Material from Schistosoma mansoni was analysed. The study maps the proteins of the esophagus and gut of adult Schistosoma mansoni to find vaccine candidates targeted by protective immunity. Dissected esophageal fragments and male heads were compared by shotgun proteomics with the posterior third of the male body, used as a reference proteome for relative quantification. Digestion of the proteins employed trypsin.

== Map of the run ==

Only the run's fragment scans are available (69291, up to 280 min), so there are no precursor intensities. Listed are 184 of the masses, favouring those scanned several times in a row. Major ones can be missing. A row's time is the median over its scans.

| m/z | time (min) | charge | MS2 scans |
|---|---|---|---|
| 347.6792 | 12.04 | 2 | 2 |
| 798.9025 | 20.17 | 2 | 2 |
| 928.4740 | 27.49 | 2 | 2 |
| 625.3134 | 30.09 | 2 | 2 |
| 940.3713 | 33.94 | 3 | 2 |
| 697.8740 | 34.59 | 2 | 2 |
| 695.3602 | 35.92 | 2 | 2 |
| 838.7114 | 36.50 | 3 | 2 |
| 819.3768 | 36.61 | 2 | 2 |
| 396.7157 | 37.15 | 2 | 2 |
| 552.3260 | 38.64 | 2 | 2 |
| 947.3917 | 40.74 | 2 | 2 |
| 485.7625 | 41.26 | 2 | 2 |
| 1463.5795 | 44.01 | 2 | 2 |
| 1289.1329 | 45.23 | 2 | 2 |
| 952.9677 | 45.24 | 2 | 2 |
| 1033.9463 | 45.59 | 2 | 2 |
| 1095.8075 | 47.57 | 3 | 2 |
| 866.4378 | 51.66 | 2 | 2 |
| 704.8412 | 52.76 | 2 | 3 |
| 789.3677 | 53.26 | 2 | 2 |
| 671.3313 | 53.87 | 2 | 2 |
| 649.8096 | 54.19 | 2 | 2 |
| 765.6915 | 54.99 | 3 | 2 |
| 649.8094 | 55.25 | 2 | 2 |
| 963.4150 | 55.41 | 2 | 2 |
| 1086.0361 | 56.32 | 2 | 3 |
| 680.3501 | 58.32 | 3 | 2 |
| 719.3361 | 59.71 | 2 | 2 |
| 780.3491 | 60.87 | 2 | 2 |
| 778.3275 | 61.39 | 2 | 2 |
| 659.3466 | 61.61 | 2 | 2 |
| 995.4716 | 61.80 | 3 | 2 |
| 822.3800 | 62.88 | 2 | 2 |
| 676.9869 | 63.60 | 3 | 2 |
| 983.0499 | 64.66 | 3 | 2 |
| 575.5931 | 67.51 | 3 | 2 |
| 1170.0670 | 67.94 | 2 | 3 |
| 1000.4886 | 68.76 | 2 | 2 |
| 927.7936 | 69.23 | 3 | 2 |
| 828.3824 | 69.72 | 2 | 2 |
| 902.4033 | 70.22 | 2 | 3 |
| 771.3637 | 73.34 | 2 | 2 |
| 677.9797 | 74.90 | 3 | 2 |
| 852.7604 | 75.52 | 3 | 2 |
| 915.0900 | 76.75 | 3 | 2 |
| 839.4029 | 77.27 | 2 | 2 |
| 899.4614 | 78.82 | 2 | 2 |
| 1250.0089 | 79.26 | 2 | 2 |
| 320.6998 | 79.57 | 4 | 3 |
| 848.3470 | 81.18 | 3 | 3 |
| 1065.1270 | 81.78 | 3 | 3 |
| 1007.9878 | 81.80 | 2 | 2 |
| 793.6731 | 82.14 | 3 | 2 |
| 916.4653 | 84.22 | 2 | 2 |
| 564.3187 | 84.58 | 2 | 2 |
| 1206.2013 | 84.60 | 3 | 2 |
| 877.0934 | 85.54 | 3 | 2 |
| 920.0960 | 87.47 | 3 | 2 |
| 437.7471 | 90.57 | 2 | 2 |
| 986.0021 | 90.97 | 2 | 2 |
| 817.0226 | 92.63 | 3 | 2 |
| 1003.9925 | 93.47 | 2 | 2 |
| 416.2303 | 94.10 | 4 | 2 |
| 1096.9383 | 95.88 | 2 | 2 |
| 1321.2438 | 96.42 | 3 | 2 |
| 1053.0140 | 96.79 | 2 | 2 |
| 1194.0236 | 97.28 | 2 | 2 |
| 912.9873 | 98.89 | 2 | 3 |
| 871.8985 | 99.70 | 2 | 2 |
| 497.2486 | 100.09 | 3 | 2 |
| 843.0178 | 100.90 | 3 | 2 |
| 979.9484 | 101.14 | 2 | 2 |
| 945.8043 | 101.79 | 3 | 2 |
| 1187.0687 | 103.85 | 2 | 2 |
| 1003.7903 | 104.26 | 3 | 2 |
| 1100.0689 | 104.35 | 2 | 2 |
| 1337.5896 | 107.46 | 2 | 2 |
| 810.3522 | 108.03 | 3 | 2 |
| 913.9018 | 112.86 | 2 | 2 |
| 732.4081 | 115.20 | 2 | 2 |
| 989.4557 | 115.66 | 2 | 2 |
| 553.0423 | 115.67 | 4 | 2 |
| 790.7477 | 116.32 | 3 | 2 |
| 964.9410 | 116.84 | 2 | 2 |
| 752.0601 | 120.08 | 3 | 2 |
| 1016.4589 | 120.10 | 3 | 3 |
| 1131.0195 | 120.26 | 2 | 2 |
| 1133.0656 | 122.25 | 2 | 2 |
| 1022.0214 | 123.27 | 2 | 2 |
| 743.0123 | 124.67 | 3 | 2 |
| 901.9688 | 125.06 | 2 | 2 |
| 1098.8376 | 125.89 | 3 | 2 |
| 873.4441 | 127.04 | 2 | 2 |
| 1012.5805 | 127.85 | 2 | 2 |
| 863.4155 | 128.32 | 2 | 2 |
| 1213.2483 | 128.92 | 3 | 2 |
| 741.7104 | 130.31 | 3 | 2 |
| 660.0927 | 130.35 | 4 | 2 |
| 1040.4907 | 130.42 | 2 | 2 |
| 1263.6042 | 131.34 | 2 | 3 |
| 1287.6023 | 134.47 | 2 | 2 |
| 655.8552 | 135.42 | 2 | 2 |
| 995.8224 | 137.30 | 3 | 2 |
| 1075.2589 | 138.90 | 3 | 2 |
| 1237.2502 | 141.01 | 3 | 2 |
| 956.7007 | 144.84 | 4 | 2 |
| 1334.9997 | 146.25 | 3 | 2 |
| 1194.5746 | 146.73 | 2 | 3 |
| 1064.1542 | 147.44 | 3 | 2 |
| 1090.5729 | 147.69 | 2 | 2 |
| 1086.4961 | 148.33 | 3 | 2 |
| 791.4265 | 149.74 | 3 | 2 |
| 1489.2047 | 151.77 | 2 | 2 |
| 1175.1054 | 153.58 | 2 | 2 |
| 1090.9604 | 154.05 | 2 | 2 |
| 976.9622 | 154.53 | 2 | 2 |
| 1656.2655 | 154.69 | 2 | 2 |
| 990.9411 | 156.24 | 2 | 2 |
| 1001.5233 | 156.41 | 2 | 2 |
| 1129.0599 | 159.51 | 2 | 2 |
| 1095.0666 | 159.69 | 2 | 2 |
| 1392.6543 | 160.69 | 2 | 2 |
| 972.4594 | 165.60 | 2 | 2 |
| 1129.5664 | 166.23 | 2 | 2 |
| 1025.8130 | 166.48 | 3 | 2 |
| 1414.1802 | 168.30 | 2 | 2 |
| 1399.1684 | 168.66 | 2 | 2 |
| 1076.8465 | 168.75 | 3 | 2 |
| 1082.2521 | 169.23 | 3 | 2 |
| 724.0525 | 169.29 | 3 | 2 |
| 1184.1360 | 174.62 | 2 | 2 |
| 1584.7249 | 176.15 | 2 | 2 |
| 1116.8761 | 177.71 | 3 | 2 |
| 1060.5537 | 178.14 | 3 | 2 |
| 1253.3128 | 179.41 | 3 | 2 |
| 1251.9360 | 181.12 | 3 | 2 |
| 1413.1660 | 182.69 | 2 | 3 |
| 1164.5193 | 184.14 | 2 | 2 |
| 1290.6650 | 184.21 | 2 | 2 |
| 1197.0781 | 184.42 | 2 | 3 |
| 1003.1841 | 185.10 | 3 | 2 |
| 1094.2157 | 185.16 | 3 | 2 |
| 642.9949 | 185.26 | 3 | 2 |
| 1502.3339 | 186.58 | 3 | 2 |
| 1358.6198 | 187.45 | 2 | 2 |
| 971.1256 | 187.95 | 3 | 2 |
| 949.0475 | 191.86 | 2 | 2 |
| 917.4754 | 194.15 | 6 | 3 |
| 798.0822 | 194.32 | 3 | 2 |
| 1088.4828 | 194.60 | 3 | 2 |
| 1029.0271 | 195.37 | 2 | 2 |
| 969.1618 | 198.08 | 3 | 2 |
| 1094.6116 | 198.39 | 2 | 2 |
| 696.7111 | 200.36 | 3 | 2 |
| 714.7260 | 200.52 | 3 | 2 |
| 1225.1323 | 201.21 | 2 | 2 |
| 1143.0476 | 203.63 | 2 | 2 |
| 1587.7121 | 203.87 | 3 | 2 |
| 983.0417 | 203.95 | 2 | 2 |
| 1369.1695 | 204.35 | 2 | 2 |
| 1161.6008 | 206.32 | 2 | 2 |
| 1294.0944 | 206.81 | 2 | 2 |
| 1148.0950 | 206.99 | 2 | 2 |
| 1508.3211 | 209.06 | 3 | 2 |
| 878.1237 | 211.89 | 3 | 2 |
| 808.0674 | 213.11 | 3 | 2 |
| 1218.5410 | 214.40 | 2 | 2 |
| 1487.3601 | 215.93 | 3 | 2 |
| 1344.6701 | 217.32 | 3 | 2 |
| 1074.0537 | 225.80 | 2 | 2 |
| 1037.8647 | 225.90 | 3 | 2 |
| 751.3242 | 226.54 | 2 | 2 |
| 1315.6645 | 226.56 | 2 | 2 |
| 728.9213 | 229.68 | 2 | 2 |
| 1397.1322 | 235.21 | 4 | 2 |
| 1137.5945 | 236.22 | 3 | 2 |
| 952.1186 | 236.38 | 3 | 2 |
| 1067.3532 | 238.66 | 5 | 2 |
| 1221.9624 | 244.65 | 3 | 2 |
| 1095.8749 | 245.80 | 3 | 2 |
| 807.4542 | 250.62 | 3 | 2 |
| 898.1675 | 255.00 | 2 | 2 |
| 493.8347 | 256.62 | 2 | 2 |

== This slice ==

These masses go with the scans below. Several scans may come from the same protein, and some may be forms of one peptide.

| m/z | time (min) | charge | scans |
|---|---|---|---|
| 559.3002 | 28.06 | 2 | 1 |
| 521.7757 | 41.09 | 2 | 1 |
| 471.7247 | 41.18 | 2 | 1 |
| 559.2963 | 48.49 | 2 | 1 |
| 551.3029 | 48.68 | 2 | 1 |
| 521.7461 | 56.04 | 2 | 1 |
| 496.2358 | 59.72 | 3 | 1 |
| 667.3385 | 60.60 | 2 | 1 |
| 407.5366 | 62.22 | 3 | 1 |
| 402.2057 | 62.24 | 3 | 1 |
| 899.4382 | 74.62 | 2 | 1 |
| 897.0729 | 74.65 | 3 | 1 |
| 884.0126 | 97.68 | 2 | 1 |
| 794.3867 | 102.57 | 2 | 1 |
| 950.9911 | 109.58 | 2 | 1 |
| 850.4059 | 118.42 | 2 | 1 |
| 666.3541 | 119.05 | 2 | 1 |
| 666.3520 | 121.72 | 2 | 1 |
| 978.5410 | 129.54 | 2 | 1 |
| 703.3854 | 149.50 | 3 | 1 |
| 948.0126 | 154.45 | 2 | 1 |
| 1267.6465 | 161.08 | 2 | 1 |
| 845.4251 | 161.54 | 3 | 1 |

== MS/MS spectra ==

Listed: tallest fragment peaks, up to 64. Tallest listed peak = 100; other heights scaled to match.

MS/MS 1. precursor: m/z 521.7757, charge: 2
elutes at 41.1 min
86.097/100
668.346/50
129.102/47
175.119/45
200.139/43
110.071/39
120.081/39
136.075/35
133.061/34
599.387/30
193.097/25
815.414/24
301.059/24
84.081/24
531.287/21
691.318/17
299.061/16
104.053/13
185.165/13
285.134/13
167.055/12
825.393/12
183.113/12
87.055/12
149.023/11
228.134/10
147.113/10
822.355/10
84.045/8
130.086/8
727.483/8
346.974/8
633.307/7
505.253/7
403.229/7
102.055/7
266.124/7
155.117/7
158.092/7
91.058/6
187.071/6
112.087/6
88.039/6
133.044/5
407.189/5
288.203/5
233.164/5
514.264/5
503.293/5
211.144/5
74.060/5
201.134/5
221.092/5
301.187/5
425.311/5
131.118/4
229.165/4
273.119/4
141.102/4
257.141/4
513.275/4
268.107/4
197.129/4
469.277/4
Potential peptides: {"NLFHQIDR": "99%"}
Fragment ions: 175.12 = y1 | 403.23 = y3 | 531.29 = y4 | 668.35 = y5 | 815.41 = y6 | 228.13 = b2 | 158.09 = y1-NH3 | 273.12 = y2-NH3 | 513.28 = y4-H2O | 514.26 = y4-NH3 | 257.14 = y4-H2O 2+ | 87.06 = a1 | 200.14 = a2 | 266.12 = int HQ | 285.13 = int FH | 84.05 = Imm-Q-NH3 | 86.10 = Imm-L/I | 88.04 = Imm-D | 110.07 = Imm-H | 112.09 = Imm-R-NH3 | 120.08 = Imm-F

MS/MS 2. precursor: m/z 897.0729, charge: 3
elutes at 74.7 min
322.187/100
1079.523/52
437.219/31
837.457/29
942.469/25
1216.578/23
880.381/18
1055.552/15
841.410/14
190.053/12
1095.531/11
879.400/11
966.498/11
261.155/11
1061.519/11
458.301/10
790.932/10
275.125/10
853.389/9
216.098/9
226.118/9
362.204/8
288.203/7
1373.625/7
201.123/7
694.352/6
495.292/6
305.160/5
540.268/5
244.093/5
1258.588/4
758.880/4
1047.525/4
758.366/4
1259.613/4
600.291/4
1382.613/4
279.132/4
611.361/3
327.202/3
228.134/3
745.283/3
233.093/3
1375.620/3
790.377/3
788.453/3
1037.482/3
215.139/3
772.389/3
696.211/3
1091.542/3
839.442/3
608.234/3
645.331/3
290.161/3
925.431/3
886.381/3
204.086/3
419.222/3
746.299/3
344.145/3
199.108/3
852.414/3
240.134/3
Potential peptides: {"NTDNYHYGYEQEKDQVETITNK": "90%"}
Fragment ions: 261.16 = y2 | 362.20 = y3 | 1047.53 = y9 | 216.10 = b2 | 608.23 = b5 | 745.28 = b6 | 772.39 = y13-H2O 2+

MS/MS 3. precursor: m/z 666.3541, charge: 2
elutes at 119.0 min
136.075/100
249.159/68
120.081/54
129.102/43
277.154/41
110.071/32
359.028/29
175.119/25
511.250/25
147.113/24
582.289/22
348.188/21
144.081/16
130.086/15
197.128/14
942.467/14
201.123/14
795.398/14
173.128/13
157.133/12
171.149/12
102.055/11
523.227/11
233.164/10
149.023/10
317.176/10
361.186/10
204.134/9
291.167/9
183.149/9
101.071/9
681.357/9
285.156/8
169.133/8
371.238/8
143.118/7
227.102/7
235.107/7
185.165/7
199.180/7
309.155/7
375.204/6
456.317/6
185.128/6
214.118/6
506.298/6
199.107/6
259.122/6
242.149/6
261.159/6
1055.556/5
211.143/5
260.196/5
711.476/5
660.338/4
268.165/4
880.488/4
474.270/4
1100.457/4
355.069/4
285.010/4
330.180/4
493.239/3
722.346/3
Potential peptides: {"IYLFNVAYGSGK": "99%"}
Fragment ions: 147.11 = y1 | 204.13 = y2 | 291.17 = y3 | 348.19 = y4 | 511.25 = y5 | 582.29 = y6 | 681.36 = y7 | 795.40 = y8 | 942.47 = y9 | 1055.56 = y10 | 277.15 = b2 | 129.10 = y1-H2O | 130.09 = y1-NH3 | 330.18 = y4-H2O | 493.24 = y5-H2O | 249.16 = a2 | 214.12 = int NV | 233.16 = int LF-CO | 235.11 = int AY | 261.16 = int LF | 285.16 = int NVA | 361.19 = int FNV | 375.20 = int LFN | 474.27 = int LFNV | 120.08 = Imm-F | 136.08 = Imm-Y

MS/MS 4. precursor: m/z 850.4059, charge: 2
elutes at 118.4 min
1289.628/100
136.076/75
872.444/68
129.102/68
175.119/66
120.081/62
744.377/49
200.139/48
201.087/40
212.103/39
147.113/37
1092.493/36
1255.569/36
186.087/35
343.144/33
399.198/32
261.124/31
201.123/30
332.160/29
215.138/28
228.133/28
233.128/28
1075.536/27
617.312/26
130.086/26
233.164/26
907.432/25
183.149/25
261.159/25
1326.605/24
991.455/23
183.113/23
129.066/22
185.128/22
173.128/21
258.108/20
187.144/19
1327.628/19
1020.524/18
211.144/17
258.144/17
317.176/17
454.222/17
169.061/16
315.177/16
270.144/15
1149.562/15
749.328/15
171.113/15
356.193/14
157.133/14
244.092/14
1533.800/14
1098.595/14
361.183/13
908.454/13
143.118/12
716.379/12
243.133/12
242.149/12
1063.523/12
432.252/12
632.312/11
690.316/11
Potential peptides: {"IPYAYTIELC(cam)DEGR": "99%"}
Fragment ions: 175.12 = y1 | 361.18 = y3 | 749.33 = y6 | 991.46 = y8 | 1092.49 = y9 | 1255.57 = y10 | 1326.61 = y11 | 211.14 = b2 | 356.19 = b3-H2O | 183.15 = a2 | 136.08 = Imm-Y

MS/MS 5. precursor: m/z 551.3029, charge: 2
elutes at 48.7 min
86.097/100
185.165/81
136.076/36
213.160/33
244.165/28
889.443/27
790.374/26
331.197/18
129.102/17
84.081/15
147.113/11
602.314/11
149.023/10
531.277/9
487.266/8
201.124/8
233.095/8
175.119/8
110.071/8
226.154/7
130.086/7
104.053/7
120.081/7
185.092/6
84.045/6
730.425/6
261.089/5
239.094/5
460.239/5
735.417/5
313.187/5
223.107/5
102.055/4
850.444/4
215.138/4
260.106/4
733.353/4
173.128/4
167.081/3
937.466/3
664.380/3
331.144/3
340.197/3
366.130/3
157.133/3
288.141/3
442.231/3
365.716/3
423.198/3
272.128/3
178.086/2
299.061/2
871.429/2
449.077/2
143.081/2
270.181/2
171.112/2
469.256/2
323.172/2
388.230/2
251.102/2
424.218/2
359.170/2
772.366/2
Potential peptides: {"VIVGMAAESPK": "99%"}
Fragment ions: 147.11 = y1 | 244.17 = y2 | 331.20 = y3 | 460.24 = y4 | 531.28 = y5 | 602.31 = y6 | 733.35 = y7 | 790.37 = y8 | 889.44 = y9 | 213.16 = b2 | 129.10 = y1-H2O | 130.09 = y1-NH3 | 226.15 = y2-H2O | 313.19 = y3-H2O | 442.23 = y4-H2O | 772.37 = y8-H2O | 871.43 = y9-H2O | 185.17 = a2 | 143.08 = int AA | 167.08 = int SP-H2O | 185.09 = int SP | 260.11 = int GMA | 270.18 = int IVG | 331.14 = int GMAA | 84.05 = Imm-E-H2O | 84.08 = Imm-K-NH3 | 86.10 = Imm-L/I | 102.06 = Imm-E | 104.05 = Imm-M

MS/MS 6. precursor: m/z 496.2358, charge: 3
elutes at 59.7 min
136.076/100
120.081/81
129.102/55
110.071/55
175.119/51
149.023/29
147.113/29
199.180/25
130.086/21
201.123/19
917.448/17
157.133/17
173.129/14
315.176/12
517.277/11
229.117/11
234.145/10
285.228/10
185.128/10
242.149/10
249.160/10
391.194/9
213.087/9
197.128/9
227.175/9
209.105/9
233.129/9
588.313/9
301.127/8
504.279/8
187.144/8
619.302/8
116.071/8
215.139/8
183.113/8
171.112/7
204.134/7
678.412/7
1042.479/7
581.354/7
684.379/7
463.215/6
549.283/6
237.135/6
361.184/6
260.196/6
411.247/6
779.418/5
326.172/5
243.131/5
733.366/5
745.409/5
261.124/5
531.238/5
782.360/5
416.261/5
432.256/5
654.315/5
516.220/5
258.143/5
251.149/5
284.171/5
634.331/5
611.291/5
Potential peptides: {"NMAKPYYDITDR": "80%"}
Fragment ions: 175.12 = y1 | 391.19 = y3 | 504.28 = y4 | 619.30 = y5 | 782.36 = y6 | 1042.48 = y8 | 136.08 = Imm-Y

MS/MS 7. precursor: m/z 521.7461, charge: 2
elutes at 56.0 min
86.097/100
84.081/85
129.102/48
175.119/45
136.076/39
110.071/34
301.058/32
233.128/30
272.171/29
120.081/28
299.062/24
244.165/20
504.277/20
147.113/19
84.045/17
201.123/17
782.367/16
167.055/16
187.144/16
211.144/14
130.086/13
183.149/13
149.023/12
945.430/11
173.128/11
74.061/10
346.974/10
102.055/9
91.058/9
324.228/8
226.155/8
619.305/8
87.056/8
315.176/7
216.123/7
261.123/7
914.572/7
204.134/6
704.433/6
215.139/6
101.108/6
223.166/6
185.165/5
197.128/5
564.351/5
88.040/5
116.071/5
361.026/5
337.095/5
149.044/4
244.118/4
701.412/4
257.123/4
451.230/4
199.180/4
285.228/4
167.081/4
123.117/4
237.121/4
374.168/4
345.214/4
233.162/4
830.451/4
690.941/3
Potential peptides: {"PYYDITDR": "85%"}
Fragment ions: 175.12 = y1 | 504.28 = y4 | 619.31 = y5 | 782.37 = y6 | 945.43 = y7 | 261.12 = b2 | 374.17 = y3-NH3 | 233.13 = a2 | 74.06 = Imm-T | 86.10 = Imm-L/I | 88.04 = Imm-D | 136.08 = Imm-Y

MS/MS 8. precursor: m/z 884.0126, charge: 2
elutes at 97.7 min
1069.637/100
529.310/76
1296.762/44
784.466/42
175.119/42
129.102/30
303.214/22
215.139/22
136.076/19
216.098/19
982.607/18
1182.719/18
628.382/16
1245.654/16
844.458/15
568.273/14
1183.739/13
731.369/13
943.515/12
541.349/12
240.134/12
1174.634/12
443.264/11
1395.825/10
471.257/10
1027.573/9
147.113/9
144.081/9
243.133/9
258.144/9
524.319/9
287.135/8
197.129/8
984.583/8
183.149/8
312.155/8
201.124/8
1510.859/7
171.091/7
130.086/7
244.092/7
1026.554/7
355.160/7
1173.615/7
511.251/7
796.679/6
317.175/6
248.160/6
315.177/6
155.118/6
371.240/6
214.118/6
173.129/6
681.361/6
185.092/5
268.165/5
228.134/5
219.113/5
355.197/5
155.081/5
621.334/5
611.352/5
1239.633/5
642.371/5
Potential peptides: {"KENVNISVVGVSPGLVR": "99%"}
Fragment ions: 175.12 = y1 | 541.35 = y5 | 628.38 = y6 | 784.47 = y8 | 982.61 = y10 | 1069.64 = y11 | 1182.72 = y12 | 1296.76 = y13 | 1395.83 = y14 | 258.14 = b2 | 471.26 = b4 | 524.32 = y5-NH3 | 611.35 = y6-NH3 | 240.13 = b2-H2O | 355.16 = b3-NH3 | 568.27 = b5-NH3 | 681.36 = b6-NH3 | 443.26 = a4 | 155.08 = int PG | 173.13 = int IS-CO | 185.09 = int SP | 201.12 = int IS | 214.12 = int NV | 216.10 = int EN-CO | 228.13 = int NI | 244.09 = int EN | 268.17 = int PGL | 355.20 = int SPGL
Probable second peptide in the scan: EISQAFM(ox)VLSDPEKR (2+, m/z 883.45): 243.13 = b2 | 303.21 = y2 | 529.31 = y4 | 731.37 = y6 | 844.46 = y7 | 943.52 = y8

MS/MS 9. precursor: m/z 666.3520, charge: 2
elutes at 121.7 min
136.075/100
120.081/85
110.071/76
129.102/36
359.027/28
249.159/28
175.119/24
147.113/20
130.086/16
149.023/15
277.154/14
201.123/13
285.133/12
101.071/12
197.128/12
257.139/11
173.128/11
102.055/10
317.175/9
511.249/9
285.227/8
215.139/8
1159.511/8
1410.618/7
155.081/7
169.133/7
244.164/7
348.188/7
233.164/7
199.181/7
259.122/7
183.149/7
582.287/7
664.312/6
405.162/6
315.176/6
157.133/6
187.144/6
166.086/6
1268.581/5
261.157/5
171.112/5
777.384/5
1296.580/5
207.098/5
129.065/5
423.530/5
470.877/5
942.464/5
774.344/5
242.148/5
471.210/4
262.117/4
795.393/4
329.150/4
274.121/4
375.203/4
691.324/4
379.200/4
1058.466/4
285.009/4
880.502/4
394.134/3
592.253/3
The same precursor as scan 3, but 3 min later. Recurring here: that scan's b2, y1, y4, y5, y6, y8 and y9.
Potential peptides: {"IYLFNVAYGSGK": "99%"}
Fragment ions: 147.11 = y1 | 348.19 = y4 | 511.25 = y5 | 582.29 = y6 | 795.39 = y8 | 942.46 = y9 | 277.15 = b2 | 129.10 = y1-H2O | 130.09 = y1-NH3 | 777.38 = y8-H2O | 249.16 = a2 | 375.20 = int LFN | 120.08 = Imm-F | 136.08 = Imm-Y

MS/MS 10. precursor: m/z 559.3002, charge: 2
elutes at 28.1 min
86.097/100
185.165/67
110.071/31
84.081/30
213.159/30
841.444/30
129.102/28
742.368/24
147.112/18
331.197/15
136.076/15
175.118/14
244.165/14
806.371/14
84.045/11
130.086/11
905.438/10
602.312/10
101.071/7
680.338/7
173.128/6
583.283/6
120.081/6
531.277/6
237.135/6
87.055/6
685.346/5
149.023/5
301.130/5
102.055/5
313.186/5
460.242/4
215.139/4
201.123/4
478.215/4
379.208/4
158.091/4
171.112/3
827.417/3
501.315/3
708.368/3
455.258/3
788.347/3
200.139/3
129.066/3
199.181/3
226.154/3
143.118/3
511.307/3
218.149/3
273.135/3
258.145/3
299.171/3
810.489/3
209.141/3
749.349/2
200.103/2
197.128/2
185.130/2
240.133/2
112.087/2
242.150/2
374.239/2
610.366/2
Compared with scan 5, this peptide measures about 15.99 Da heavier. The peaks in common include scan 5's b2, y1, y2, y3, y4, y5 and y6. Shifted by that mass: scan 5's y7 to 749.35, y8 to 806.37, y9 to 905.44.
Potential peptides: {"VIVGM(ox)AAESPK": "99%"}
Fragment ions: 147.11 = y1 | 244.17 = y2 | 331.20 = y3 | 460.24 = y4 | 531.28 = y5 | 602.31 = y6 | 749.35 = y7 | 806.37 = y8 | 905.44 = y9 | 213.16 = b2 | 129.10 = y1-H2O | 130.09 = y1-NH3 | 226.15 = y2-H2O | 313.19 = y3-H2O | 685.35 = y7-CH4SO | 742.37 = y8-CH4SO | 841.44 = y9-CH4SO | 185.17 = a2 | 84.05 = Imm-E-H2O | 84.08 = Imm-K-NH3 | 86.10 = Imm-L/I | 102.06 = Imm-E

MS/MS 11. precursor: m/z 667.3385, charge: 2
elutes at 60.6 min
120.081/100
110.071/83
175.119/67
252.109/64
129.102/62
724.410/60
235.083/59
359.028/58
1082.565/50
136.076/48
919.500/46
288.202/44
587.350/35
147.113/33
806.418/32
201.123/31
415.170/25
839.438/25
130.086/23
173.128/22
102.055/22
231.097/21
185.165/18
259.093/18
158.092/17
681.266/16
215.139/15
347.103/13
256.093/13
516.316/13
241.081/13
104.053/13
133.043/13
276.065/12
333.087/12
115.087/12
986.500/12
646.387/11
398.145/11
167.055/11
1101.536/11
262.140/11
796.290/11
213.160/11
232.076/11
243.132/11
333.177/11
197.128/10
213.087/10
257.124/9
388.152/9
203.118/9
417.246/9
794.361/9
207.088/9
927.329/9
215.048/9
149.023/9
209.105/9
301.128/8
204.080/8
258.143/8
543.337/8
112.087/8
Potential peptides: {"NHYIC(cam)SVLATR": "99%"}
Fragment ions: 175.12 = y1 | 646.39 = y6 | 806.42 = y7 | 919.50 = y8 | 1082.57 = y9 | 252.11 = b2 | 415.17 = b3 | 158.09 = y1-NH3 | 235.08 = b2-NH3 | 398.15 = b3-NH3 | 110.07 = Imm-H | 112.09 = Imm-R-NH3 | 133.04 = Imm-C(cam) | 136.08 = Imm-Y

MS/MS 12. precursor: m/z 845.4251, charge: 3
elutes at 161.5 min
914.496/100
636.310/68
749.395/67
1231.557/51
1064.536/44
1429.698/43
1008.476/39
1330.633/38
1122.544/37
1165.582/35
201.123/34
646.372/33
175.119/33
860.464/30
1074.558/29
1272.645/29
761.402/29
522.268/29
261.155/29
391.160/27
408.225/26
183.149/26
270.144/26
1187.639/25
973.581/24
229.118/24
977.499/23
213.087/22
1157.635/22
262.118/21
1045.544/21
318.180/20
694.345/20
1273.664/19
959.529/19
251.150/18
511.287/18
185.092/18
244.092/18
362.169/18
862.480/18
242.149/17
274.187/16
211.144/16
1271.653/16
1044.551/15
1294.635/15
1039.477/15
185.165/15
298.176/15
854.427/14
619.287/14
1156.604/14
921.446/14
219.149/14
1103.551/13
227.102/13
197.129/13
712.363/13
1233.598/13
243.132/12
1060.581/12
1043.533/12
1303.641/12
Potential peptides: {"TSVPLSGGVGGSLQETSDIINNFGGK": "90%"}
Fragment ions: 261.16 = y3 | 408.23 = y4 | 522.27 = y5 | 636.31 = y6 | 749.40 = y7 | 862.48 = y8 | 977.50 = y9 | 1064.54 = y10 | 1165.58 = y11 | 1294.64 = y12 | 619.29 = y6-NH3 | 270.14 = b3-H2O | 262.12 = int FGG | 298.18 = int PLS | 511.29 = int PLSGGV

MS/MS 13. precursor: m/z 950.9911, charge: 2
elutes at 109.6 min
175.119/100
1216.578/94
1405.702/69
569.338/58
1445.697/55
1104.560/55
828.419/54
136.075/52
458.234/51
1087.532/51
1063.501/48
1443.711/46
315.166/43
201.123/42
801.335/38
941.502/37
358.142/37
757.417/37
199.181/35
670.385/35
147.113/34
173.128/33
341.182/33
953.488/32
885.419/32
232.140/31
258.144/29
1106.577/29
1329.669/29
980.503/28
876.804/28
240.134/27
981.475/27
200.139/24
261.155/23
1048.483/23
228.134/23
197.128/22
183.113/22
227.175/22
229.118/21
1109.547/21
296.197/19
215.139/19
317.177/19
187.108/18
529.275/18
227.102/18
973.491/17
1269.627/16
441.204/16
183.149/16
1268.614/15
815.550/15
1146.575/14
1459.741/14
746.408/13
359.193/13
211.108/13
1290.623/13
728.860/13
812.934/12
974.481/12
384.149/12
Potential peptides: {"GSLTVNIENSESPELVGR": "90%"}
Fragment ions: 175.12 = y1 | 232.14 = y2 | 670.39 = y6 | 757.42 = y7 | 973.49 = y9 | 1087.53 = y10 | 1216.58 = y11 | 1329.67 = y12 | 1443.71 = y13 | 258.14 = b3 | 359.19 = b4 | 240.13 = b3-H2O | 341.18 = b4-H2O | 315.17 = int TVN
Probable second peptide in the scan: EVM(ox)EQYYIGEIAPADR (2+, m/z 950.44): 229.12 = b2 | 458.23 = y4 | 529.28 = y5 | 828.42 = y8 | 941.50 = y9 | 1104.56 = y10

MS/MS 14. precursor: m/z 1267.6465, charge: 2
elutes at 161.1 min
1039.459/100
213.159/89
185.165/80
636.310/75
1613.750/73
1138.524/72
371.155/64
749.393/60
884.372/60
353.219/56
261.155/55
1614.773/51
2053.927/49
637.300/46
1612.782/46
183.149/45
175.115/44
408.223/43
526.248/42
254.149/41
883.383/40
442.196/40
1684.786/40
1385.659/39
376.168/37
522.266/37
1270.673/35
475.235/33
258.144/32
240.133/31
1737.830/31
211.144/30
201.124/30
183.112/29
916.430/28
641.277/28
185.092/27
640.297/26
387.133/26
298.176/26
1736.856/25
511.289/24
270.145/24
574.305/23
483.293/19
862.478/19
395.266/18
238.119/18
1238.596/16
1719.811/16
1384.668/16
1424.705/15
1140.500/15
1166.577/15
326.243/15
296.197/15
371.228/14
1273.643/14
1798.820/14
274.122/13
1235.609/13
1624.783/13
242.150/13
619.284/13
The same neutral mass as scan 12, in a different charge state and at about the same time. Recurring here: that scan's y3, y4, y5, y6, y7 and y8.
Potential peptides: {"TSVPLSGGVGGSLQETSDIINNFGGK": "90%"}
Fragment ions: 261.16 = y3 | 408.22 = y4 | 522.27 = y5 | 636.31 = y6 | 749.39 = y7 | 862.48 = y8 | 1736.86 = y17 | 619.28 = y6-NH3 | 1719.81 = y17-NH3 | 270.15 = b3-H2O

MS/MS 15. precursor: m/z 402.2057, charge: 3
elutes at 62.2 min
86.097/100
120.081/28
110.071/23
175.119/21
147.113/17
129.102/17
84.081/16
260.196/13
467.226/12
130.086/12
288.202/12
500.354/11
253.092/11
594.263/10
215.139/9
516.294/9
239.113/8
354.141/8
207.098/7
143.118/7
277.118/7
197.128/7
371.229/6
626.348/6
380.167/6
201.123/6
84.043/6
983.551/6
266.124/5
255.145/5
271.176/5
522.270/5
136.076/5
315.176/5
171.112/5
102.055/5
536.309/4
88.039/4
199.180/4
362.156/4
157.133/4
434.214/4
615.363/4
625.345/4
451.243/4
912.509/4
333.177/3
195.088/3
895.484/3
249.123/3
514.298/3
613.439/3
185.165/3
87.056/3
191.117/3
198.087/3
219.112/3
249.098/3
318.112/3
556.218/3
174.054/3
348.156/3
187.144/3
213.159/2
Potential peptides: {"LTHDMAFELK": "99%"}
Fragment ions: 147.11 = y1 | 260.20 = y2 | 536.31 = y4 | 215.14 = b2 | 467.23 = b4 | 129.10 = y1-H2O | 130.09 = y1-NH3 | 371.23 = y3-H2O | 197.13 = b2-H2O | 187.14 = a2 | 191.12 = int AF-CO | 219.11 = int AF | 239.11 = int TH | 249.12 = int FE-CO | 253.09 = int HD | 277.12 = int FE | 318.11 = int DMA | 348.16 = int AFE | 354.14 = int THD | 84.08 = Imm-K-NH3 | 86.10 = Imm-L/I | 88.04 = Imm-D | 102.06 = Imm-E | 110.07 = Imm-H | 120.08 = Imm-F
Probable second peptide in the scan: HQNVDIVIIR (3+, m/z 402.90): 175.12 = y1 | 266.12 = b2 | 288.20 = y2 | 380.17 = b3 | 500.35 = y4 | 594.26 = b5 | 613.44 = y5

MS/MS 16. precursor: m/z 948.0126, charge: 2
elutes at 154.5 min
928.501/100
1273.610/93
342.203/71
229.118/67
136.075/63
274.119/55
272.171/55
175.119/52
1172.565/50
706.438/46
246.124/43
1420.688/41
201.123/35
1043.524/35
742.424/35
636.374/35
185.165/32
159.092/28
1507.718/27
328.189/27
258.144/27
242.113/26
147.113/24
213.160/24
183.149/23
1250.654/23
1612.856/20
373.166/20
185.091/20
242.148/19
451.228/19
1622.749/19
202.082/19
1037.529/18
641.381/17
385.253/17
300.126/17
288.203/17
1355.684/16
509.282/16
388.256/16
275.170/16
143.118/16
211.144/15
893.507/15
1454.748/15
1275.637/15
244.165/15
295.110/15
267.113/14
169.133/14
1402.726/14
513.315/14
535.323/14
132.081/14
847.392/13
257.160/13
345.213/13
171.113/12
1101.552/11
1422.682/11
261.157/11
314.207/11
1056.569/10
Potential peptides: {"LDIVVNNAYSAVTFIQK": "99%"}
Fragment ions: 147.11 = y1 | 275.17 = y2 | 388.26 = y3 | 535.32 = y4 | 636.37 = y5 | 893.51 = y8 | 1056.57 = y9 | 1355.68 = y12 | 1454.75 = y13 | 229.12 = b2 | 342.20 = b3 | 257.16 = y2-H2O | 258.14 = y2-NH3 | 201.12 = a2 | 314.21 = a3 | 328.19 = int DIV | 136.08 = Imm-Y
Probable second peptide in the scan: SWNSFTEDWTQQLPR (2+, m/z 947.94): 175.12 = y1 | 272.17 = y2 | 274.12 = b2 | 385.25 = y3 | 513.32 = y4 | 928.50 = y7 | 1043.52 = y8 | 1172.57 = y9 | 1273.61 = y10 | 1420.69 = y11 | 1507.72 = y12

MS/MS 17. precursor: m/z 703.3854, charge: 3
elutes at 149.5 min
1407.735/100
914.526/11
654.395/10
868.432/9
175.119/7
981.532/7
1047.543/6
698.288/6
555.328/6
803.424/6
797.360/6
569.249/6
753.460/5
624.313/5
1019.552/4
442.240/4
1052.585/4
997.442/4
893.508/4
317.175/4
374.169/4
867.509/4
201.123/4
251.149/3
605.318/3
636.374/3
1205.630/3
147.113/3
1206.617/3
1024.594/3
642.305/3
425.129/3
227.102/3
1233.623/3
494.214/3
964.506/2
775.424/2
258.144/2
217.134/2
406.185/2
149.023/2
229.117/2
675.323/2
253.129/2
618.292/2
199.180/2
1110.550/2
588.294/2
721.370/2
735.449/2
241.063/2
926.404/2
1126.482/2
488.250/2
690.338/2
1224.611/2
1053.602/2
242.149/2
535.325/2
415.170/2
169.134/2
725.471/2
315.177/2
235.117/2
Compared with scan 16, the neutral mass is about 213.12 Da heavier. The peaks in common include scan 16's y1, y4, y5 and y8. Shifted by that mass: scan 16's b2 to 442.24 (b4 here), b3 to 555.33 (b5 here).
Potential peptides: {"GRLDIVVNNAYSAVTFIQK": "99%"}
Fragment ions: 147.11 = y1 | 535.33 = y4 | 636.37 = y5 | 735.45 = y6 | 893.51 = y8 | 442.24 = b4 | 555.33 = b5 | 654.40 = b6 | 753.46 = b7 | 867.51 = b8 | 981.53 = b9 | 1052.59 = b10 | 258.14 = y2-NH3 | 1224.61 = y11-NH3 | 964.51 = b9-NH3 | 725.47 = a7 | 1024.59 = a10
Probable second peptide in the scan: LHPEFPFIEAEVEYAC(cam)R (3+, m/z 703.00): 175.12 = y1 | 251.15 = b2 | 406.19 = y3 | 569.25 = y4 | 624.31 = b5 | 698.29 = y5 | 721.37 = b6 | 797.36 = y6 | 868.43 = b7 | 926.40 = y7 | 997.44 = y8 | 1126.48 = y9

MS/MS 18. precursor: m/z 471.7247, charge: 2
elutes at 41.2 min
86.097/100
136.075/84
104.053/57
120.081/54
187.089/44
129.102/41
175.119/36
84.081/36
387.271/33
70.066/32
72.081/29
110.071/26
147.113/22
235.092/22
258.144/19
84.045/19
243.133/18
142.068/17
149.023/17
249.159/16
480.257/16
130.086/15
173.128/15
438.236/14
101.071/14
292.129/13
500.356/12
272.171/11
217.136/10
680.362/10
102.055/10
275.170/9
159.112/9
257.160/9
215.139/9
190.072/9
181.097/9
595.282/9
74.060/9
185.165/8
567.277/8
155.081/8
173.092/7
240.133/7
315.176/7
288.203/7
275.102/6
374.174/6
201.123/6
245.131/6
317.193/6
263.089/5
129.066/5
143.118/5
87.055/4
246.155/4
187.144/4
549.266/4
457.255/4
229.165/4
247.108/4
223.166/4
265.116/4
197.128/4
Potential peptides: {"MMIEYQK": "99%"}
Fragment ions: 147.11 = y1 | 275.17 = y2 | 438.24 = y3 | 567.28 = y4 | 680.36 = y5 | 263.09 = b2 | 129.10 = y1-H2O | 130.09 = y1-NH3 | 257.16 = y2-H2O | 258.14 = y2-NH3 | 549.27 = y4-H2O | 235.09 = a2 | 374.17 = int MIE | 84.05 = Imm-E-H2O | 84.08 = Imm-K-NH3 | 86.10 = Imm-L/I | 101.07 = Imm-Q | 102.06 = Imm-E | 104.05 = Imm-M | 136.08 = Imm-Y

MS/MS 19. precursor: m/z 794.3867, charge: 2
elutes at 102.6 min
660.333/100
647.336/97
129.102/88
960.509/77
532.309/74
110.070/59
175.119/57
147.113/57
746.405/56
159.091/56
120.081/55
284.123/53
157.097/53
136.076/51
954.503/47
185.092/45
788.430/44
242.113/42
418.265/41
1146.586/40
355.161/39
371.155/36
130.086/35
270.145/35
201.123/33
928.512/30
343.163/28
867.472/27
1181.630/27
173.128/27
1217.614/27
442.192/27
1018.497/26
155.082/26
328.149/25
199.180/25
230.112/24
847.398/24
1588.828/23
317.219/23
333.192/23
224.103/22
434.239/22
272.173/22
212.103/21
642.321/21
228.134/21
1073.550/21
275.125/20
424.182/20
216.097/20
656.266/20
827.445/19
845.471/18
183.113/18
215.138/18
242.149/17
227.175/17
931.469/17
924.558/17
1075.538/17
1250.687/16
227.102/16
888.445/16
Potential peptides: {"SPGEAWDVVN(deam)NTGLK": "90%", "SPGEAWDVVNN(deam)TGLK": "10%"}
Positional isomers that this scan does not fully resolve.
Fragment ions, assuming the first: 147.11 = y1 | 317.22 = y3 | 418.27 = y4 | 532.31 = y5 | 647.34 = y6 | 746.41 = y7 | 845.47 = y8 | 1146.59 = y10 | 1217.61 = y11 | 185.09 = b2 | 242.11 = b3 | 371.16 = b4 | 442.19 = b5 | 129.10 = y1-H2O | 130.09 = y1-NH3 | 224.10 = b3-H2O | 424.18 = b5-H2O | 157.10 = a2 | 343.16 = a4 | 284.12 = int PGE | 355.16 = int PGEA | 656.27 = int PGEAWD | 159.09 = Imm-W

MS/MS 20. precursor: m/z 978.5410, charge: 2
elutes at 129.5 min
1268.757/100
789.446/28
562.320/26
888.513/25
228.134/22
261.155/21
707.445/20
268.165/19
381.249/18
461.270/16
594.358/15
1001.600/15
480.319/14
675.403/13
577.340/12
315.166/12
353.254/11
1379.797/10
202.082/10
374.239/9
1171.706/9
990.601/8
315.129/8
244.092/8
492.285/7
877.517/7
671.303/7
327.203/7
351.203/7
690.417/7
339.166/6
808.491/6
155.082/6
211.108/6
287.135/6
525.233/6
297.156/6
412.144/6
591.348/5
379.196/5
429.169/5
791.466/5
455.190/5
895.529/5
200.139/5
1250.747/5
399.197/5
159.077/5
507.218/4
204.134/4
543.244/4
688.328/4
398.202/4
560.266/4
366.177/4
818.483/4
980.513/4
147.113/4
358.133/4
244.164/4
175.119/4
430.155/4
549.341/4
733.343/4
Potential peptides: {"LNSSSAQPGLIVNITSIGGK": "99%"}
Fragment ions: 147.11 = y1 | 204.13 = y2 | 261.16 = y3 | 374.24 = y4 | 461.27 = y5 | 562.32 = y6 | 675.40 = y7 | 789.45 = y8 | 888.51 = y9 | 1001.60 = y10 | 1171.71 = y12 | 1268.76 = y13 | 228.13 = b2 | 315.17 = b3 | 560.27 = b6 | 688.33 = b7 | 1250.75 = y13-H2O | 1379.80 = y14-NH3 | 211.11 = b2-NH3 | 297.16 = b3-H2O | 543.24 = b6-NH3 | 671.30 = b7-NH3 | 200.14 = a2 | 155.08 = int PG | 159.08 = int SA | 202.08 = int NS | 268.17 = int PGL | 287.14 = int SAQ | 327.20 = int IVN | 381.25 = int PGLI | 480.32 = int PGLIV | 594.36 = int PGLIVN

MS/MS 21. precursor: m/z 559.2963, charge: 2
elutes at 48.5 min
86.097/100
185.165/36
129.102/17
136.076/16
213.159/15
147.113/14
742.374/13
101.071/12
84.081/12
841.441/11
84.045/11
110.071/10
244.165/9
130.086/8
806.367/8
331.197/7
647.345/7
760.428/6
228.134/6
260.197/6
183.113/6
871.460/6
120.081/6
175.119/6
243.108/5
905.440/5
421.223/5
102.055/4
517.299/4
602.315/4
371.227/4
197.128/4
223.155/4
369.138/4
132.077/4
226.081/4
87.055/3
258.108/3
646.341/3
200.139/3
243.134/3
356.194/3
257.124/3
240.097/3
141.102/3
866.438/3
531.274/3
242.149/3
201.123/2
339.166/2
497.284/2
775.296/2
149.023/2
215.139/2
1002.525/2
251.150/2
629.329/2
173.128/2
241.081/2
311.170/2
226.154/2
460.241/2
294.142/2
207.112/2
The same precursor as scan 10, but 20 min later. The peaks in common include that scan's y1, y2, y3, y4, y5, y6, y8 and y9.
Potential peptides: {"VIVGM(ox)AAESPK": "90%"}
Fragment ions: 147.11 = y1 | 244.17 = y2 | 331.20 = y3 | 460.24 = y4 | 531.27 = y5 | 602.32 = y6 | 806.37 = y8 | 905.44 = y9 | 213.16 = b2 | 129.10 = y1-H2O | 130.09 = y1-NH3 | 226.15 = y2-H2O | 742.37 = y8-CH4SO | 841.44 = y9-CH4SO | 185.17 = a2 | 84.05 = Imm-E-H2O | 84.08 = Imm-K-NH3 | 86.10 = Imm-L/I | 102.06 = Imm-E

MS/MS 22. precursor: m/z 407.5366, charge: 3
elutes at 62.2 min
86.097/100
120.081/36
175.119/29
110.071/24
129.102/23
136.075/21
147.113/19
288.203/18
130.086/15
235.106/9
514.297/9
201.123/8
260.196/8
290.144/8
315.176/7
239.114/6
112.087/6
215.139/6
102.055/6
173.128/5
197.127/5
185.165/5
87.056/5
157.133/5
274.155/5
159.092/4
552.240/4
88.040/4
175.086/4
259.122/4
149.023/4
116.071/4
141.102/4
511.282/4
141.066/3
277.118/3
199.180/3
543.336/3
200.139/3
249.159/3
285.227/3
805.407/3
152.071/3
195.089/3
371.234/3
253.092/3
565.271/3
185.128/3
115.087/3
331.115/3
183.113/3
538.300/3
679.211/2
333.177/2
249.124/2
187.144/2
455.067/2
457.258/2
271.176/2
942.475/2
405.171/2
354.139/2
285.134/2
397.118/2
Compared with scan 15, the neutral mass is about 15.99 Da heavier. Shared peaks include that scan's b2, y1 and y2.
Potential peptides: {"LTHDM(ox)AFELK": "90%"}
Fragment ions: 147.11 = y1 | 260.20 = y2 | 215.14 = b2 | 129.10 = y1-H2O | 130.09 = y1-NH3 | 371.23 = y3-H2O | 805.41 = y7-CH4SO | 197.13 = b2-H2O | 187.14 = a2 | 239.11 = int TH | 249.12 = int FE-CO | 253.09 = int HD | 277.12 = int FE | 354.14 = int THD | 86.10 = Imm-L/I | 88.04 = Imm-D | 102.06 = Imm-E | 110.07 = Imm-H | 120.08 = Imm-F

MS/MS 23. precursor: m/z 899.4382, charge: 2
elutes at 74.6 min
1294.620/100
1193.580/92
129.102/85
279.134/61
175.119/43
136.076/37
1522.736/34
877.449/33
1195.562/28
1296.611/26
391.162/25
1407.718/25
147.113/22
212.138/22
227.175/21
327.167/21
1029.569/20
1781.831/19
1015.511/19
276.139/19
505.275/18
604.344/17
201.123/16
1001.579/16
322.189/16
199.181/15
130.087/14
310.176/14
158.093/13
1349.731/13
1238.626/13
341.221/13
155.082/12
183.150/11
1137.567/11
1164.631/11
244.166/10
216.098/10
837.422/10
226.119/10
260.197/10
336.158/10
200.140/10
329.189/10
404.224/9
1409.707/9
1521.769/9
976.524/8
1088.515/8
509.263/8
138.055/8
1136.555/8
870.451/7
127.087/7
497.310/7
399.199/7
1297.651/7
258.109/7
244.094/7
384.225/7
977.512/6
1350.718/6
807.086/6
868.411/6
Potential peptides: {"M(ox)KDITGC(cam)VC(cam)LVTGATR": "99%"}
Fragment ions: 175.12 = y1 | 404.22 = y4 | 505.28 = y5 | 604.34 = y6 | 877.45 = y8 | 976.52 = y9 | 1136.56 = y10 | 1193.58 = y11 | 1294.62 = y12 | 1407.72 = y13 | 276.14 = b2 | 391.16 = b3 | 1522.74 = b14 | 158.09 = y1-NH3 | 329.19 = y3-H2O | 212.14 = b2-CH4SO | 327.17 = b3-CH4SO

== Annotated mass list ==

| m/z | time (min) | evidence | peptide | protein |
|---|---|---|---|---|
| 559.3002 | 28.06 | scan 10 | VIVGM(ox)AAESPK | Dehydrogenase/reductase SDR family member 1 (A0A5K4F1L1) |
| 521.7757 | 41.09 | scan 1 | NLFHQIDR | Dehydrogenase/reductase SDR family member 1 (A0A5K4F1L1) |
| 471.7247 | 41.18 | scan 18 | MMIEYQK | Dehydrogenase/reductase SDR family member 1 (A0A5K4F1L1) |
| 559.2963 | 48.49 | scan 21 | VIVGM(ox)AAESPK | Dehydrogenase/reductase SDR family member 1 (A0A5K4F1L1) |
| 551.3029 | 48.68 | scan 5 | VIVGMAAESPK | Dehydrogenase/reductase SDR family member 1 (A0A5K4F1L1) |
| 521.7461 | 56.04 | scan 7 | PYYDITDR | Dehydrogenase/reductase SDR family member 1 (A0A5K4F1L1) |
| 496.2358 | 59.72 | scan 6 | NMAKPYYDITDR (uncertain) | Dehydrogenase/reductase SDR family member 1 (A0A5K4F1L1), if the peptide is right |
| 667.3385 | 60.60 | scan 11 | NHYIC(cam)SVLATR | Dehydrogenase/reductase SDR family member 1 (A0A5K4F1L1) |
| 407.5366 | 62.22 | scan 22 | LTHDM(ox)AFELK | Dehydrogenase/reductase SDR family member 1 (A0A5K4F1L1) |
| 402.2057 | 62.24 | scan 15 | LTHDMAFELK | Dehydrogenase/reductase SDR family member 1 (A0A5K4F1L1) |
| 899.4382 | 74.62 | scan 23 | M(ox)KDITGC(cam)VC(cam)LVTGATR | Dehydrogenase/reductase SDR family member 1 (A0A5K4F1L1) |
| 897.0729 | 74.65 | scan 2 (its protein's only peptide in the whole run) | NTDNYHYGYEQEKDQVETITNK | Cation efflux protein/ zinc transporter,putative (A0A5K4EWQ4) (rests on one peptide) |
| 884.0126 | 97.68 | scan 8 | KENVNISVVGVSPGLVR | Dehydrogenase/reductase SDR family member 1 (A0A5K4F1L1) |
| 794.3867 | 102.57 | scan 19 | SPGEAWDVVN(deam)NTGLK (site uncertain) | Dehydrogenase/reductase SDR family member 1 (A0A5K4F1L1) |
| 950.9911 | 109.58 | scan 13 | GSLTVNIENSESPELVGR | Dehydrogenase/reductase SDR family member 1 (A0A5K4F1L1) |
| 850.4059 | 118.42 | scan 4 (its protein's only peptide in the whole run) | IPYAYTIELC(cam)DEGR | Subfamily M14A unassigned peptidase (M14 family) (C4QKW6) (rests on one peptide) |
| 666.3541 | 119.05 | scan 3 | IYLFNVAYGSGK | Dehydrogenase/reductase SDR family member 1 (A0A5K4F1L1) |
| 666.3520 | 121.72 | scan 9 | IYLFNVAYGSGK | Dehydrogenase/reductase SDR family member 1 (A0A5K4F1L1) |
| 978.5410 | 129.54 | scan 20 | LNSSSAQPGLIVNITSIGGK | Dehydrogenase/reductase SDR family member 1 (A0A5K4F1L1) |
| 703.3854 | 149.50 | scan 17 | GRLDIVVNNAYSAVTFIQK | Dehydrogenase/reductase SDR family member 1 (A0A5K4F1L1) |
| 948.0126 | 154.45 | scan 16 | LDIVVNNAYSAVTFIQK | Dehydrogenase/reductase SDR family member 1 (A0A5K4F1L1) |
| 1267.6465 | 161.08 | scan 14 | TSVPLSGGVGGSLQETSDIINNFGGK | Dehydrogenase/reductase SDR family member 1 (A0A5K4F1L1) |
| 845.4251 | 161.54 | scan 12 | TSVPLSGGVGGSLQETSDIINNFGGK | Dehydrogenase/reductase SDR family member 1 (A0A5K4F1L1) |

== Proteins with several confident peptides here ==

- Scans 1, 3, 5, 7, 8, 9, 10, 11, 12, 13, 14, 15, 16, 17, 18, 19, 20, 21, 22 and 23: 15 peptides of Dehydrogenase/reductase SDR family member 1 (A0A5K4F1L1). These scans cover residues 1-16, 39-64, 80-87, 91-109, 114-154, 156-187, 193-219 and 230-258 of its 326 residues. Scan 6 may belong here too.